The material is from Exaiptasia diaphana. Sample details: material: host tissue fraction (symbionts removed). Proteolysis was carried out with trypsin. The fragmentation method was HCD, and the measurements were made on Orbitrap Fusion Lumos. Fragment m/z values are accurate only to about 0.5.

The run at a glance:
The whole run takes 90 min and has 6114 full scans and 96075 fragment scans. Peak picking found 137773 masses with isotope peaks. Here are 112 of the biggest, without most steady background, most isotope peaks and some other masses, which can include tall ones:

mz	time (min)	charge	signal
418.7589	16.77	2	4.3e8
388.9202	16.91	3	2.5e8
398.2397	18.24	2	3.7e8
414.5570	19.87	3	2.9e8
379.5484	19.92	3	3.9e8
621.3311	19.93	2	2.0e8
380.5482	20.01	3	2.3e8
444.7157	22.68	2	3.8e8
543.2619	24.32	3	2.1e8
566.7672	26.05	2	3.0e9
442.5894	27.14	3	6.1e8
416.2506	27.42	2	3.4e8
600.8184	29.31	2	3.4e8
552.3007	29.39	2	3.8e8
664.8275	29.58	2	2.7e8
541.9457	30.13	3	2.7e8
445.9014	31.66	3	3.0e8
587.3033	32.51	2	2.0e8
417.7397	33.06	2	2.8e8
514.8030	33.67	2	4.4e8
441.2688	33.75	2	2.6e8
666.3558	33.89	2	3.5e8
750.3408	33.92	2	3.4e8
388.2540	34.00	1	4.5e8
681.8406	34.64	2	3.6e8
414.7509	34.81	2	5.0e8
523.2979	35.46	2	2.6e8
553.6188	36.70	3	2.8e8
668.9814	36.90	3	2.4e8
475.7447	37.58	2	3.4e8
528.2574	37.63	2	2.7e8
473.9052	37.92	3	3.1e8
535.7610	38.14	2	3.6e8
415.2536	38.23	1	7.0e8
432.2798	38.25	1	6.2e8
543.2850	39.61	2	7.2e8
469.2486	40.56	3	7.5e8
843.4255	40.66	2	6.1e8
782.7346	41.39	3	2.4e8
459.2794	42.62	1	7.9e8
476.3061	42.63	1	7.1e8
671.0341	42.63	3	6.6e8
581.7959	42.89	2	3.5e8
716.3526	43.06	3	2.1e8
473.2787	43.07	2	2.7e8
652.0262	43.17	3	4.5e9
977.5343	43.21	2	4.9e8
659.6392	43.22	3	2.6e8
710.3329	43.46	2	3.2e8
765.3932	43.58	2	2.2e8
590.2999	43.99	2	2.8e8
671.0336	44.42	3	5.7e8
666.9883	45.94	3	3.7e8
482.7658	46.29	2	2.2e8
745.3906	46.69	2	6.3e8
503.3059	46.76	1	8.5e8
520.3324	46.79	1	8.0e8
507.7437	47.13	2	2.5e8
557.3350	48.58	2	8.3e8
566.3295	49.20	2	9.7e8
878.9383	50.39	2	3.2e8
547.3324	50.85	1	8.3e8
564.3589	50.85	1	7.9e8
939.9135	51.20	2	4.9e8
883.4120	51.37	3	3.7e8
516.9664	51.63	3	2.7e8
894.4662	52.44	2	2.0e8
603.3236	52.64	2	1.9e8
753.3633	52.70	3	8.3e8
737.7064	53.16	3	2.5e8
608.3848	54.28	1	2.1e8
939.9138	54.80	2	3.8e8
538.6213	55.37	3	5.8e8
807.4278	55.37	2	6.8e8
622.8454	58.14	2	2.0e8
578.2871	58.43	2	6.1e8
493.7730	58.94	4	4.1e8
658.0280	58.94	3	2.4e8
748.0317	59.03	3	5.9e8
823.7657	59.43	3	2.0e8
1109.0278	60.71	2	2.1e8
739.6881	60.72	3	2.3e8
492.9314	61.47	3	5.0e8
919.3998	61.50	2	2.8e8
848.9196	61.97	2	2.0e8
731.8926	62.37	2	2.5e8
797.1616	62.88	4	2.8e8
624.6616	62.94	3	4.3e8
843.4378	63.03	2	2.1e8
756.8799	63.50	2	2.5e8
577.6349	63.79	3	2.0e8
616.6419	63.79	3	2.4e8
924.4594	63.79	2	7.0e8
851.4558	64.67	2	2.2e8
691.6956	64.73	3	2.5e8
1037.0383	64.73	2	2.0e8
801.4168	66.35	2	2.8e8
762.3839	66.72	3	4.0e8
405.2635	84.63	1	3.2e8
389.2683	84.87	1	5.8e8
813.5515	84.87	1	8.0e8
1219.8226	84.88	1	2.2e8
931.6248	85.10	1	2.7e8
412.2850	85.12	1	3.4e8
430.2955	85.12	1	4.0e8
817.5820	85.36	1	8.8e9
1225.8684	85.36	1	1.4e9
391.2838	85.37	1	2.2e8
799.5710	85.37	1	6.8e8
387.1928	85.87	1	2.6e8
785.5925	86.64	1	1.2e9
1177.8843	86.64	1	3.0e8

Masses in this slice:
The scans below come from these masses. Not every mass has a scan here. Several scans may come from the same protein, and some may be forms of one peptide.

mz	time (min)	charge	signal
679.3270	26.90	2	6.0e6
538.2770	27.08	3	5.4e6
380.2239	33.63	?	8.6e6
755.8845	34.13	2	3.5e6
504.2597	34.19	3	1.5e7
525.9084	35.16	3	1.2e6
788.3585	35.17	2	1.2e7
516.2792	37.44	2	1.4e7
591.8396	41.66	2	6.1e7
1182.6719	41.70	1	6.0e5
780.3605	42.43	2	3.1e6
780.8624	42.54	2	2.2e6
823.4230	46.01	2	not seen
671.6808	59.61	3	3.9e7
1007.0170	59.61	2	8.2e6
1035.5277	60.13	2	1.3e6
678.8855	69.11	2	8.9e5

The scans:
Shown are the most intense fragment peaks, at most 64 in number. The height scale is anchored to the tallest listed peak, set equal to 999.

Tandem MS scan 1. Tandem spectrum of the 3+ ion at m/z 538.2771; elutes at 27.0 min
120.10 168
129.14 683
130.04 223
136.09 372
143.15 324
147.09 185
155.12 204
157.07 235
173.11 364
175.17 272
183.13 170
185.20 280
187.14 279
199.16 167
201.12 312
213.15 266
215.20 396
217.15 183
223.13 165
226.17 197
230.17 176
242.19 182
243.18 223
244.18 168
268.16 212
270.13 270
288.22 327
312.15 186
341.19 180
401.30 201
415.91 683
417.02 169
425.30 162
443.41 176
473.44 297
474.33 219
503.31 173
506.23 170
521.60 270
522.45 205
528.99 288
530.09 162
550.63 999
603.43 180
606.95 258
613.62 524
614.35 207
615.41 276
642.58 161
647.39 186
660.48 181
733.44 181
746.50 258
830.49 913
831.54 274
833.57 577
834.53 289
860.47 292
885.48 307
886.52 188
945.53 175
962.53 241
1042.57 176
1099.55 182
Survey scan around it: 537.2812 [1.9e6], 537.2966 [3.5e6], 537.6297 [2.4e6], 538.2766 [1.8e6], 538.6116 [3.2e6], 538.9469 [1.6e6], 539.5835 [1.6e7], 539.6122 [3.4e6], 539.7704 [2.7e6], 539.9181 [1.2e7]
Ion assignments:
175.17  y1 +R
733.44  y6
830.49  y7 +P
415.91  y7++
945.53  y8 +D
473.44  y8++
1042.57  y9 +P
1099.55  y10 +G
550.63  y10++
642.58  y12++ +AL
201.12  b2 +LS
401.30  b4 +EA
183.13  b2-H2O
312.15  b3-H2O
173.11  a2
831.54  y7 isotope
Matches:
#1 LSEALGPDPSDEKVR (99%)
Protein: Citrate synthase (A0A913X6D9)

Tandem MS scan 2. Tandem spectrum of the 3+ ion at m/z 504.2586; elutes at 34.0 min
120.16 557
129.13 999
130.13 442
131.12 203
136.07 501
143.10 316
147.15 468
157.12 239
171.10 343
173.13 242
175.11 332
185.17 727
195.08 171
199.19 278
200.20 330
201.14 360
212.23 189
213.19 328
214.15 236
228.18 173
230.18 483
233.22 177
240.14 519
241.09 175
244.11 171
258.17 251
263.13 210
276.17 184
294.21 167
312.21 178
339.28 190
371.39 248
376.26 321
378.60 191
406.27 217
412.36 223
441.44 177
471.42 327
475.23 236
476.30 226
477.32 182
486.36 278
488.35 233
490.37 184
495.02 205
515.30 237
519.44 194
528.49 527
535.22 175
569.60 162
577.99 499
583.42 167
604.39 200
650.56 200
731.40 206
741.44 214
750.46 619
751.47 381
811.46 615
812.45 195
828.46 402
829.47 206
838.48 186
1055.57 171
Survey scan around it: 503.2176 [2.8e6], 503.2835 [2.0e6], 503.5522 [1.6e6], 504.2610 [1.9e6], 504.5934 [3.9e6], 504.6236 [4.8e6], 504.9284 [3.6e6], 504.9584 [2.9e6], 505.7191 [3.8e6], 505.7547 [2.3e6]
Ion assignments:
147.15  y1 +K
475.23  y4 +WAA
604.39  y5 +E
741.44  y6 +H
371.39  y6++
828.46  y7 +S
471.42  y8++ +L
1055.57  y9 +N
528.49  y9++
577.99  y10++ +V
258.17  b2 +EQ
129.13  y1-H2O
200.20  y2-H2O
240.14  b2-H2O
339.28  b3-H2O
230.18  a2
829.47  y7 isotope
Matches:
#1 EQVVNLSHEWAAK (99%)
Protein: Citrate synthase (A0A913X6D9)

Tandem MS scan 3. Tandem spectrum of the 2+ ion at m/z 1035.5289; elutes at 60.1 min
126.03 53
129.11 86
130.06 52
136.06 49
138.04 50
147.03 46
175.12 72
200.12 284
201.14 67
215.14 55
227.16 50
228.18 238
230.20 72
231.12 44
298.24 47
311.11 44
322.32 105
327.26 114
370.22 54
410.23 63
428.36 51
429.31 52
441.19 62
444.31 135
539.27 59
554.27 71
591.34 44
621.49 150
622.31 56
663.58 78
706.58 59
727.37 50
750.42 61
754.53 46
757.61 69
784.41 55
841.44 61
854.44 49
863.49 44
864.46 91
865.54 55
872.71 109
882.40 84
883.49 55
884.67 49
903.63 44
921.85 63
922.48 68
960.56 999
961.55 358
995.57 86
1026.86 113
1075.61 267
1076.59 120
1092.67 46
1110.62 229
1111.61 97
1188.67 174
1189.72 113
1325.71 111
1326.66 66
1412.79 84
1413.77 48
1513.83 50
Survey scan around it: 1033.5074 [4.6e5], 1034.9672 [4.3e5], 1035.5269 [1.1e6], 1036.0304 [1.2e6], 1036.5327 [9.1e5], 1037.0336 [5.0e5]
Ion assignments:
175.12  y1 +R
322.32  y2 +F
621.49  y5 +GIE
750.42  y6 +E
863.49  y7 +I
960.56  y8 +P
1075.61  y9 +D
1188.67  y10 +L
1325.71  y11 +H
663.58  y11++
1412.79  y12 +S
1513.83  y13 +T
757.61  y13++
872.71  y15++ +TE
228.18  b2 +[Carbamidomethyl]-GL
327.26  b3 +V
428.36  b4 +T
882.40  b8
995.57  b9 +L
1110.62  b10 +D
410.23  b4-H2O
539.27  b5-H2O
727.37  b7-H2O
864.46  b8-H2O
1092.67  b10-H2O
200.12  a2
854.44  a8
1026.86  precursor-H2O++
622.31  y5 isotope
865.54  b8-H2O isotope
883.49  b8 isotope
961.55  y8 isotope
1076.59  y9 isotope
1111.61  b10 isotope
1189.72  y10 isotope
1326.66  y11 isotope
1413.77  y12 isotope
Matches:
#1 [Carbamidomethyl]-GLVTETSHLDPIEGIEFR (70%)
Protein: Citrate synthase (A0A913X6D9), if the peptide is right

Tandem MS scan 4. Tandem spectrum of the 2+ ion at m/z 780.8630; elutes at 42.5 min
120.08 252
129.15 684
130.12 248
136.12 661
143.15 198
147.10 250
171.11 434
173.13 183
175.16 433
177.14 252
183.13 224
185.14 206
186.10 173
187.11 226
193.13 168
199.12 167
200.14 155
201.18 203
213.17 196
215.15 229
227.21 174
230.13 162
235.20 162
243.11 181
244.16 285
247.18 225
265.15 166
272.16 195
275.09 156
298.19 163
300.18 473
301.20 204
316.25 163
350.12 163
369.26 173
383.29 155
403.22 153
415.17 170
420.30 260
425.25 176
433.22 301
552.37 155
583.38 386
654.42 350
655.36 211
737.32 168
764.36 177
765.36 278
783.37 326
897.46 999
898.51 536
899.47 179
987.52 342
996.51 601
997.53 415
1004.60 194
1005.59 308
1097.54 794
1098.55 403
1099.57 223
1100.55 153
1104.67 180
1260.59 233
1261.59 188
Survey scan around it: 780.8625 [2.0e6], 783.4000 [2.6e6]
Ion assignments:
175.16  y1 +R
420.30  y4 +GGM
583.38  y5 +Y
654.42  y6 +A
897.46  y8 +DQ
996.51  y9 +V
1097.54  y10 +T
1260.59  y11 +Y
171.11  b2 +LG
300.18  b3 +E
403.22  y4-NH3
764.36  y7-H2O
765.36  y7-NH3
143.15  a2
272.16  a3
136.12  Imm-Y
898.51  y8 isotope
997.53  y9 isotope
1098.55  y10 isotope
1261.59  y11 isotope
Matches:
#1 LGEYTVDQAYGGMR picked at isotope +1 (99%)
Protein: Citrate synthase (A0A913X6D9)

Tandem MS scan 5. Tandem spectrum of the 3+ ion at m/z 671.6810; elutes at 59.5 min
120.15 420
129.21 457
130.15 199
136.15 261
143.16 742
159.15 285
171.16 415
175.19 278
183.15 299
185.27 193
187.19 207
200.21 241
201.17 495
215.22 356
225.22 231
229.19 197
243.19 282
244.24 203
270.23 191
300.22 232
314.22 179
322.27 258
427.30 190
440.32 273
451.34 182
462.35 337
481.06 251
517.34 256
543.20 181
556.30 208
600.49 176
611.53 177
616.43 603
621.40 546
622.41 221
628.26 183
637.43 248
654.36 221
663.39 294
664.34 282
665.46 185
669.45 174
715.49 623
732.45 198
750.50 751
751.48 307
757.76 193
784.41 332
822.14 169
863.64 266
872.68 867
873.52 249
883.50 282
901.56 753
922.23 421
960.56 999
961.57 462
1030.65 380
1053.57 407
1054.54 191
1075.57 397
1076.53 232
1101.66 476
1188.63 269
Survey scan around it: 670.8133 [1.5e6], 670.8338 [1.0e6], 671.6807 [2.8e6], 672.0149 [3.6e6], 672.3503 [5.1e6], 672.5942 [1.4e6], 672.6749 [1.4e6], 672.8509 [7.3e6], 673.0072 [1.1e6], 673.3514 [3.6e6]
Ion assignments:
175.19  y1 +R
322.27  y2 +F
451.34  y3 +E
621.40  y5 +GI
750.50  y6 +E
960.56  y8 +PI
481.06  y8++
1075.57  y9 +D
1188.63  y10 +L
663.39  y11++ +H
757.76  y13++ +TS
822.14  y14++ +E
872.68  y15++ +T
922.23  y16++ +V
171.16  b2 +GL
270.23  b3 +V
1053.57  b10
732.45  y6-H2O
654.36  y11-H2O++
143.16  a2
863.64  y7 or y15-H2O++
120.15  Imm-F
622.41  y5 isotope
751.48  y6 isotope
961.57  y8 isotope
1054.54  b10 isotope
1076.53  y9 isotope
Matches:
#1 GLVTETSHLDPIEGIEFR (99%)
Protein: Citrate synthase (A0A913X6D9)

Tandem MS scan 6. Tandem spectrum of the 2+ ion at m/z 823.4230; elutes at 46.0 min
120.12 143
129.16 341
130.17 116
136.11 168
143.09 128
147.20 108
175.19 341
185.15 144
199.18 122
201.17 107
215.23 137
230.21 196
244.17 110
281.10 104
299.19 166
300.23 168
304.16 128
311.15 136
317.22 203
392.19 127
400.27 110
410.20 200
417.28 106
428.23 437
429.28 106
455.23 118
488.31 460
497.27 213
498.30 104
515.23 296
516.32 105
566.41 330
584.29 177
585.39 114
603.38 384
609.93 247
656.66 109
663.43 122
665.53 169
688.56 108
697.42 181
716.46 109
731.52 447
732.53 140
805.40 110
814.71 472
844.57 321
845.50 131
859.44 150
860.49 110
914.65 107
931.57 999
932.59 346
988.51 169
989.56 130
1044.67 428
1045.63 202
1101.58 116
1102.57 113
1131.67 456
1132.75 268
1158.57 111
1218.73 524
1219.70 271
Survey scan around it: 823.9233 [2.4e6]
Ion assignments:
175.19  y1 +R
304.16  y2 +E
417.28  y3 +L
488.31  y4 +A
603.38  y5 +D
731.52  y6 +K
844.57  y7 +L
931.57  y8 +S
1044.67  y9 +L
1131.67  y10 +S
566.41  y10++
1218.73  y11 +S
609.93  y11++
199.18  b2 +[Gln->pyro-Glu]-QS
300.23  b3 +T
428.23  b4 +Q
515.23  b5 +S
1158.57  b11
410.20  b4-H2O
497.27  b5-H2O
584.29  b6-H2O
697.42  b7-H2O
400.27  a4 or y3-NH3
814.71  precursor-H2O++
429.28  b4 isotope
516.32  b5 isotope
732.53  y6 isotope
845.50  y7 isotope
932.59  y8 isotope
1045.63  y9 isotope
1132.75  y10 isotope
1219.70  y11 isotope
Matches:
#1 [Gln->pyro-Glu]-QSTQSSLSLKDALER (99%)
Protein: Citrate synthase (A0A913X6D9)

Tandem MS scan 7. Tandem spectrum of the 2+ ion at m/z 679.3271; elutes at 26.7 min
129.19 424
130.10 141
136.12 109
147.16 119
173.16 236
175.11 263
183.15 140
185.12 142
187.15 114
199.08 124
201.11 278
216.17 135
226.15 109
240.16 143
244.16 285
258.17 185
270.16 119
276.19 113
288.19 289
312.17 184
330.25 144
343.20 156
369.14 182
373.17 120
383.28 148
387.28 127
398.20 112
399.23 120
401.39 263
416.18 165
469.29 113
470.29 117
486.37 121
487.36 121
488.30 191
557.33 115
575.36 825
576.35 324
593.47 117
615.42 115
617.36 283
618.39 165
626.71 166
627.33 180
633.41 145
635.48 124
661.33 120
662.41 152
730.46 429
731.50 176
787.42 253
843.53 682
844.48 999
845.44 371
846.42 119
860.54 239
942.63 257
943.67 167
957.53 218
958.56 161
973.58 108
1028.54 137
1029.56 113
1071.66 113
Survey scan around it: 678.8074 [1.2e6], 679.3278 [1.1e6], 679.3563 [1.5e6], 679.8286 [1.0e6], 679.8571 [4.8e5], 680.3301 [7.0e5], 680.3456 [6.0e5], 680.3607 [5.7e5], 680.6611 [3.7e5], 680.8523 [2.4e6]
Relative to scan 1, this peptide measures about 255.17 Da lighter. Shared peaks include that scan's b2 and b4. Shifted by that mass: scan 1's y7 to 575.36 (y5 here), y9 to 787.42 (y7 here), y10 to 844.48 (y8 here).
Ion assignments:
147.16  y1 +K
276.19  y2 +E
575.36  y5 +PSD
787.42  y7 +PD
844.48  y8 +G
957.53  y9 +L
1028.54  y10 +A
201.11  b2 +LS
330.25  b3 +E
401.39  b4 +A
129.19  y1-H2O
258.17  y2-H2O
557.33  y5-H2O
183.15  b2-H2O
312.17  b3-H2O
383.28  b4-H2O
173.16  a2
486.37  a5
576.35  y5 isotope
845.44  y8 isotope
958.56  y9 isotope
1029.56  y10 isotope
Matches:
#1 LSEALGPDPSDEK (99%)
Protein: Citrate synthase (A0A913X6D9)

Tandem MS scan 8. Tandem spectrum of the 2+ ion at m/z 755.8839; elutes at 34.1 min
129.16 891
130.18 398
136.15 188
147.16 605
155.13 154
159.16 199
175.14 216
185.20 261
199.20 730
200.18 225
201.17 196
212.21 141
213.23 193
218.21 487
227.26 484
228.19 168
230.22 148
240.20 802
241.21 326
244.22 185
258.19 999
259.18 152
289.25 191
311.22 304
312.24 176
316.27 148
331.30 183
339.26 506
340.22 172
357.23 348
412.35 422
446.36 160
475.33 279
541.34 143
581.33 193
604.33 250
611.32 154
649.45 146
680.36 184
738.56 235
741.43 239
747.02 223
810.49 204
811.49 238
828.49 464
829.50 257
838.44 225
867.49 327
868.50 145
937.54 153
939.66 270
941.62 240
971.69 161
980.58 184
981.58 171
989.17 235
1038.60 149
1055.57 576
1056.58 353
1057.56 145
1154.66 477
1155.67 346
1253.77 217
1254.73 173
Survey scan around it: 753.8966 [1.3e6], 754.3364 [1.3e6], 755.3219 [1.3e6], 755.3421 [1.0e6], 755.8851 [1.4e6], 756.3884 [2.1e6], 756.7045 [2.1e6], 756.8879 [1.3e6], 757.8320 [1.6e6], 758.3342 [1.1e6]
Same neutral mass as scan 2, at another charge and at about the same time. Shared peaks include scan 2's b2, y1, y4, y5, y6, y7 and y9.
Ion assignments:
147.16  y1 +K
218.21  y2 +A
289.25  y3 +A
475.33  y4 +W
604.33  y5 +E
741.43  y6 +H
828.49  y7 +S
941.62  y8 +L
1055.57  y9 +N
1154.66  y10 +V
1253.77  y11 +V
258.19  b2 +EQ
357.23  b3 +V
129.16  y1-H2O
810.49  y7-H2O
1038.60  y9-NH3
240.20  b2-H2O
339.26  b3-H2O
230.22  a2
747.02  precursor-H2O++
159.16  Imm-W
829.50  y7 isotope
1056.58  y9 isotope
1155.67  y10 isotope
1254.73  y11 isotope
Matches:
#1 EQVVNLSHEWAAK (99%)
Protein: Citrate synthase (A0A913X6D9)

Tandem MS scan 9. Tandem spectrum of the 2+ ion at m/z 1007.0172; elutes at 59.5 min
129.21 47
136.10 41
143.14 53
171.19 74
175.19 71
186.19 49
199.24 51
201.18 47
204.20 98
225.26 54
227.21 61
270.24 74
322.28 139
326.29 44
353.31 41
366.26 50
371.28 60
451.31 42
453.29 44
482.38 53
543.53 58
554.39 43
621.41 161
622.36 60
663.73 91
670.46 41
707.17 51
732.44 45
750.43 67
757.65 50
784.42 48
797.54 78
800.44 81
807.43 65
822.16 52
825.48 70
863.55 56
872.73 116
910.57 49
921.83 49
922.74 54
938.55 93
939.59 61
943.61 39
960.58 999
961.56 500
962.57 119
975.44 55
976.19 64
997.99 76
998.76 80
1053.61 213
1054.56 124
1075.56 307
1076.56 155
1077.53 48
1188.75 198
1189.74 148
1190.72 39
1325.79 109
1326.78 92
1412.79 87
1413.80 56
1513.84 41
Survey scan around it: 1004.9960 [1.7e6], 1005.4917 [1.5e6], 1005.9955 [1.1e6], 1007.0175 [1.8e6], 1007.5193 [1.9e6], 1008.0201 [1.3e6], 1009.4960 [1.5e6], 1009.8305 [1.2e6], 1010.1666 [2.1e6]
The same neutral mass as scan 5, in a different charge state and at about the same time. Recurring here: scan 5's y6, y8, y9, y10, y11++, y13++, y14++ and y15++.
Ion assignments:
175.19  y1 +R
322.28  y2 +F
451.31  y3 +E
621.41  y5 +GI
750.43  y6 +E
863.55  y7 +I
960.58  y8 +P
1075.56  y9 +D
1188.75  y10 +L
1325.79  y11 +H
663.73  y11++
1412.79  y12 +S
707.17  y12++
1513.84  y13 +T
757.65  y13++
822.16  y14++ +E
872.73  y15++ +T
171.19  b2 +GL
270.24  b3 +V
371.28  b4 +T
825.48  b8
938.55  b9 +L
1053.61  b10 +D
732.44  y6-H2O
943.61  y8-NH3
353.31  b4-H2O
482.38  b5-H2O
670.46  b7-H2O
807.43  b8-H2O
143.14  a2
797.54  a8
910.57  a9
622.36  y5 isotope
939.59  b9 isotope
961.56  y8 isotope
1054.56  b10 isotope
1076.56  y9 isotope
1189.74  y10 isotope
1326.78  y11 isotope
1413.80  y12 isotope
Matches:
#1 GLVTETSHLDPIEGIEFR (99%)
Protein: Citrate synthase (A0A913X6D9)

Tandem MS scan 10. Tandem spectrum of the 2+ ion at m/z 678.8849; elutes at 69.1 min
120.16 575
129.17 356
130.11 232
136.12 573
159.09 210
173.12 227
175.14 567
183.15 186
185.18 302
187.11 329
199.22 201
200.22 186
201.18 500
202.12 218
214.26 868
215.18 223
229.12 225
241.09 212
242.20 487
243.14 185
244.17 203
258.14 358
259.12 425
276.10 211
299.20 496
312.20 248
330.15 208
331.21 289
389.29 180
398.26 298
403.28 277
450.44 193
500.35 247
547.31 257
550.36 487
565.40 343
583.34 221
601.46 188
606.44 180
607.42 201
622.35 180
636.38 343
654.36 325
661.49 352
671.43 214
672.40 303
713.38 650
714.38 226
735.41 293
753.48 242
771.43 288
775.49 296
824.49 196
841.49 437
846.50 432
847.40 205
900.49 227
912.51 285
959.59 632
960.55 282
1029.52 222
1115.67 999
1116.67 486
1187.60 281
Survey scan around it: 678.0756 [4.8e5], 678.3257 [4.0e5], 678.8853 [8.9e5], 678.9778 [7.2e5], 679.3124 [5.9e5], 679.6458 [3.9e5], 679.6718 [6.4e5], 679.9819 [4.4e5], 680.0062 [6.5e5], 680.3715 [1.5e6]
Ion assignments:
175.14  y1 +R
775.49  y6
846.50  y7 +A
959.59  y8 +L
1115.67  y10 +GV
129.17  b1 +[Carbamidomethyl]-A
242.20  b2 +L
299.20  b3 +G
398.26  b4 +V
671.43  y5-NH3
214.26  a2
159.09  Imm-W
847.40  y7 isotope
960.55  y8 isotope
1116.67  y10 isotope
Matches:
#1 [Carbamidomethyl]-ALGVLASLVWDR (85%)
Protein: Citrate synthase (A0A913X6D9)

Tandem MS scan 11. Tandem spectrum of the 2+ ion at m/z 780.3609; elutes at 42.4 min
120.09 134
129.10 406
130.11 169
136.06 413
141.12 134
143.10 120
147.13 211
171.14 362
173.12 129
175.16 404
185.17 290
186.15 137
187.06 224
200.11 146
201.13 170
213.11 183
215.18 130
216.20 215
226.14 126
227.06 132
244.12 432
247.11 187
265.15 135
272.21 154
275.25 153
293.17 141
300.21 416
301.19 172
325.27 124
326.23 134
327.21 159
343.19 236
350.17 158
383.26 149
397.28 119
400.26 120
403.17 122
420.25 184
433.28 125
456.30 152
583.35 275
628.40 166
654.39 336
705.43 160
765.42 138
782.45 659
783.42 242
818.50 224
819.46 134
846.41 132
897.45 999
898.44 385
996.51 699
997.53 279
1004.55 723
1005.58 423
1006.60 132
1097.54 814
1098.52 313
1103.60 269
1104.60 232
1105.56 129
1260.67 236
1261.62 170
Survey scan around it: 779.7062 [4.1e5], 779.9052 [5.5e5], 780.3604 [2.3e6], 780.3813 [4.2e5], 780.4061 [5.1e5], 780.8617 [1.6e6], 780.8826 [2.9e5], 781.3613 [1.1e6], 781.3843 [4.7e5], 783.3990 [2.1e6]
Ion assignments:
175.16  y1 +R
420.25  y4 +GGM
583.35  y5 +Y
654.39  y6 +A
782.45  y7 +Q
897.45  y8 +D
996.51  y9 +V
1097.54  y10 +T
1260.67  y11 +Y
171.14  b2 +LG
300.21  b3 +E
765.42  y7-NH3
143.10  a2
272.21  a3
136.06  Imm-Y
783.42  y7 isotope
898.44  y8 isotope
997.53  y9 isotope
1098.52  y10 isotope
1261.62  y11 isotope
Matches:
#1 LGEYTVDQAYGGMR (99%)
Protein: Citrate synthase (A0A913X6D9)

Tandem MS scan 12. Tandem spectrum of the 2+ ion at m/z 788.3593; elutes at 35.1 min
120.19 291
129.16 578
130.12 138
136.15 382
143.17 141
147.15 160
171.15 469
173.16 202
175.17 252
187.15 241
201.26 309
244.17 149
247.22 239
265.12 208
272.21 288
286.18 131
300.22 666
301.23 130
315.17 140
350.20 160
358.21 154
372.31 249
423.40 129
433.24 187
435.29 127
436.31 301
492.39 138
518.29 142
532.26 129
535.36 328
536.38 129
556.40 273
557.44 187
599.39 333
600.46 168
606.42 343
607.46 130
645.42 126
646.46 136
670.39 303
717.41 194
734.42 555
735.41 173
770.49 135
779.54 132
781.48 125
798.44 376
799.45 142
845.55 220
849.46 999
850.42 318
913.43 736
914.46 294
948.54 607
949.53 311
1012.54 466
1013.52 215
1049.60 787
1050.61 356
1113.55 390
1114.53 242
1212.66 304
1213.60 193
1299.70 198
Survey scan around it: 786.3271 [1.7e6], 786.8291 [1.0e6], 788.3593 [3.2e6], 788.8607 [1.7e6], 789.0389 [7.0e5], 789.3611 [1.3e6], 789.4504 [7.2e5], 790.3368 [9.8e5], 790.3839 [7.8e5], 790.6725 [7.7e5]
Relative to scan 11, the neutral mass is about 16.00 Da heavier. The peaks in common include scan 11's b2, b3 and y1. Shifted by that mass: that scan's y4 to 436.31, y5 to 599.39, y6 to 670.39, y7 to 798.44, y8 to 913.43.
Ion assignments:
175.17  y1 +R
436.31  y4 +GGM[Oxidation]
599.39  y5 +Y
670.39  y6 +A
798.44  y7 +Q
913.43  y8 +D
1012.54  y9 +V
1113.55  y10 +T
171.15  b2 +LG
300.22  b3 +E
645.42  b6-H2O
143.17  a2
272.21  a3
435.29  a4
779.54  precursor-H2O++
136.15  Imm-Y
600.46  y5 isotope
799.45  y7 isotope
914.46  y8 isotope
1013.52  y9 isotope
1114.53  y10 isotope
Matches:
#1 LGEYTVDQAYGGM[Oxidation]R (99%)
Protein: Citrate synthase (A0A913X6D9)

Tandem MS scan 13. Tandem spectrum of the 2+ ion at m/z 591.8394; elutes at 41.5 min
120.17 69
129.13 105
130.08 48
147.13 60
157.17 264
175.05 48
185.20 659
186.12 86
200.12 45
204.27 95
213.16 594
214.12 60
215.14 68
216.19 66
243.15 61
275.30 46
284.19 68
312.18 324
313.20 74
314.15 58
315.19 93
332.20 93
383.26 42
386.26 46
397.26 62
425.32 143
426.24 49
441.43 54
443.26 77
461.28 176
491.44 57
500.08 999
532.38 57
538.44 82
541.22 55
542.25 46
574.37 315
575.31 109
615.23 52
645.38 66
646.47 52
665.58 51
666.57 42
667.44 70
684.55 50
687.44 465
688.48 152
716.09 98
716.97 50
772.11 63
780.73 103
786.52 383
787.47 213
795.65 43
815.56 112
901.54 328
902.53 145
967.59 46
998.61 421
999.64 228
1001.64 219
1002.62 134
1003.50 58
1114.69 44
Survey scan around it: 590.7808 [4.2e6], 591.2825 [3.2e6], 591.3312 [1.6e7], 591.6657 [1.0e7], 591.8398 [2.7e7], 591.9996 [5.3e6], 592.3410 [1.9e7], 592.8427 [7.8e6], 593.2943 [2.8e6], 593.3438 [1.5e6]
Ion assignments:
147.13  y1 +K
204.27  y2 +G
332.20  y3 +Q
461.28  y4 +E
574.37  y5 +L
687.44  y6 +L
786.52  y7 +V
901.54  y8 +D
998.61  y9 +P
500.08  y9++
185.20  b2 +IA
397.26  b4 +PD
129.13  y1-H2O
315.19  y3-NH3
443.26  y4-H2O
157.17  a2
575.31  y5 isotope
688.48  y6 isotope
787.47  y7 isotope
902.53  y8 isotope
999.64  y9 isotope
Matches:
#1 IAPDVLLEQGK (99%)
Protein: Citrate synthase (A0A913X6D9)

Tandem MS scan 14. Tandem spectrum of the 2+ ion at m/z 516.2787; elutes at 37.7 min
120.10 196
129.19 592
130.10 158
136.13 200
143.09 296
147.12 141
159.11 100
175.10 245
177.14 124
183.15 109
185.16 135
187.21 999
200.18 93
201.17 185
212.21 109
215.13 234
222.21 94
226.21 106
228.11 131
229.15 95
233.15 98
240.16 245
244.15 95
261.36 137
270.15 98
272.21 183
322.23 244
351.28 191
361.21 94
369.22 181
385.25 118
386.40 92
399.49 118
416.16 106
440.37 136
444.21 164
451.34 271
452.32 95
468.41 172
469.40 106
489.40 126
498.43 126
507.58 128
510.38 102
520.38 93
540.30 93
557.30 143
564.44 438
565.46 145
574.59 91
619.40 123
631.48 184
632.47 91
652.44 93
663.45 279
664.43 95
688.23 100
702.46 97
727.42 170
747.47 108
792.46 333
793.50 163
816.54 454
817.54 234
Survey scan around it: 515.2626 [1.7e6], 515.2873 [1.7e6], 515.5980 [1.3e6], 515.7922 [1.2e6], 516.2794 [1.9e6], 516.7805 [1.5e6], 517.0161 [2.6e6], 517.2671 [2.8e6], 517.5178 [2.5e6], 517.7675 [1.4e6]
Ion assignments:
175.10  y1 +R
322.23  y2 +F
451.34  y3 +E
564.44  y4 +L
663.45  y5 +V
792.46  y6 +E
240.16  b2 +[Gln->pyro-Glu]-QK
369.22  b3 +E
222.21  b2-H2O
351.28  b3-H2O
212.21  a2
507.58  precursor-H2O++
120.10  Imm-F
452.32  y3 isotope
565.46  y4 isotope
664.43  y5 isotope
793.50  y6 isotope
Matches:
#1 [Gln->pyro-Glu]-QKEVLEFR (95%)
Protein: Citrate synthase (A0A913X6D9)

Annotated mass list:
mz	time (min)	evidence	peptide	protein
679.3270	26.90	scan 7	LSEALGPDPSDEK	Citrate synthase (A0A913X6D9)
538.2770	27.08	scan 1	LSEALGPDPSDEKVR	Citrate synthase (A0A913X6D9)
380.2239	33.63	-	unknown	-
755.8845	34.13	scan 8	EQVVNLSHEWAAK	Citrate synthase (A0A913X6D9)
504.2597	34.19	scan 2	EQVVNLSHEWAAK	Citrate synthase (A0A913X6D9)
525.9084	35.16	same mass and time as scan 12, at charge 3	LGEYTVDQAYGGM[Oxidation]R	Citrate synthase (A0A913X6D9)
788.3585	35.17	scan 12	LGEYTVDQAYGGM[Oxidation]R	Citrate synthase (A0A913X6D9)
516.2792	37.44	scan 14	[Gln->pyro-Glu]-QKEVLEFR	Citrate synthase (A0A913X6D9)
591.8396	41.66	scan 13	IAPDVLLEQGK	Citrate synthase (A0A913X6D9)
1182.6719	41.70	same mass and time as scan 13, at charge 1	IAPDVLLEQGK	Citrate synthase (A0A913X6D9)
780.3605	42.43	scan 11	LGEYTVDQAYGGMR	Citrate synthase (A0A913X6D9)
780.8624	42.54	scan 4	LGEYTVDQAYGGMR picked at isotope +1	Citrate synthase (A0A913X6D9)
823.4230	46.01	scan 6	[Gln->pyro-Glu]-QSTQSSLSLKDALER	Citrate synthase (A0A913X6D9)
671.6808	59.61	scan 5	GLVTETSHLDPIEGIEFR	Citrate synthase (A0A913X6D9)
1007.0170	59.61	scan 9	GLVTETSHLDPIEGIEFR	Citrate synthase (A0A913X6D9)
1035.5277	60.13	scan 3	[Carbamidomethyl]-GLVTETSHLDPIEGIEFR (uncertain)	Citrate synthase (A0A913X6D9), if the peptide is right
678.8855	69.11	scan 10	[Carbamidomethyl]-ALGVLASLVWDR	Citrate synthase (A0A913X6D9)

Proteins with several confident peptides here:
- Scans 1, 2, 4, 5, 6, 7, 8, 9, 10, 11, 12, 13 and 14: 9 peptides of Citrate synthase (A0A913X6D9). These scans cover residues 34-48, 54-61, 69-82, 86-103, 141-153, 323-337, 391-401 and 437-448 of its 472 residues. Scan 3 may belong here too.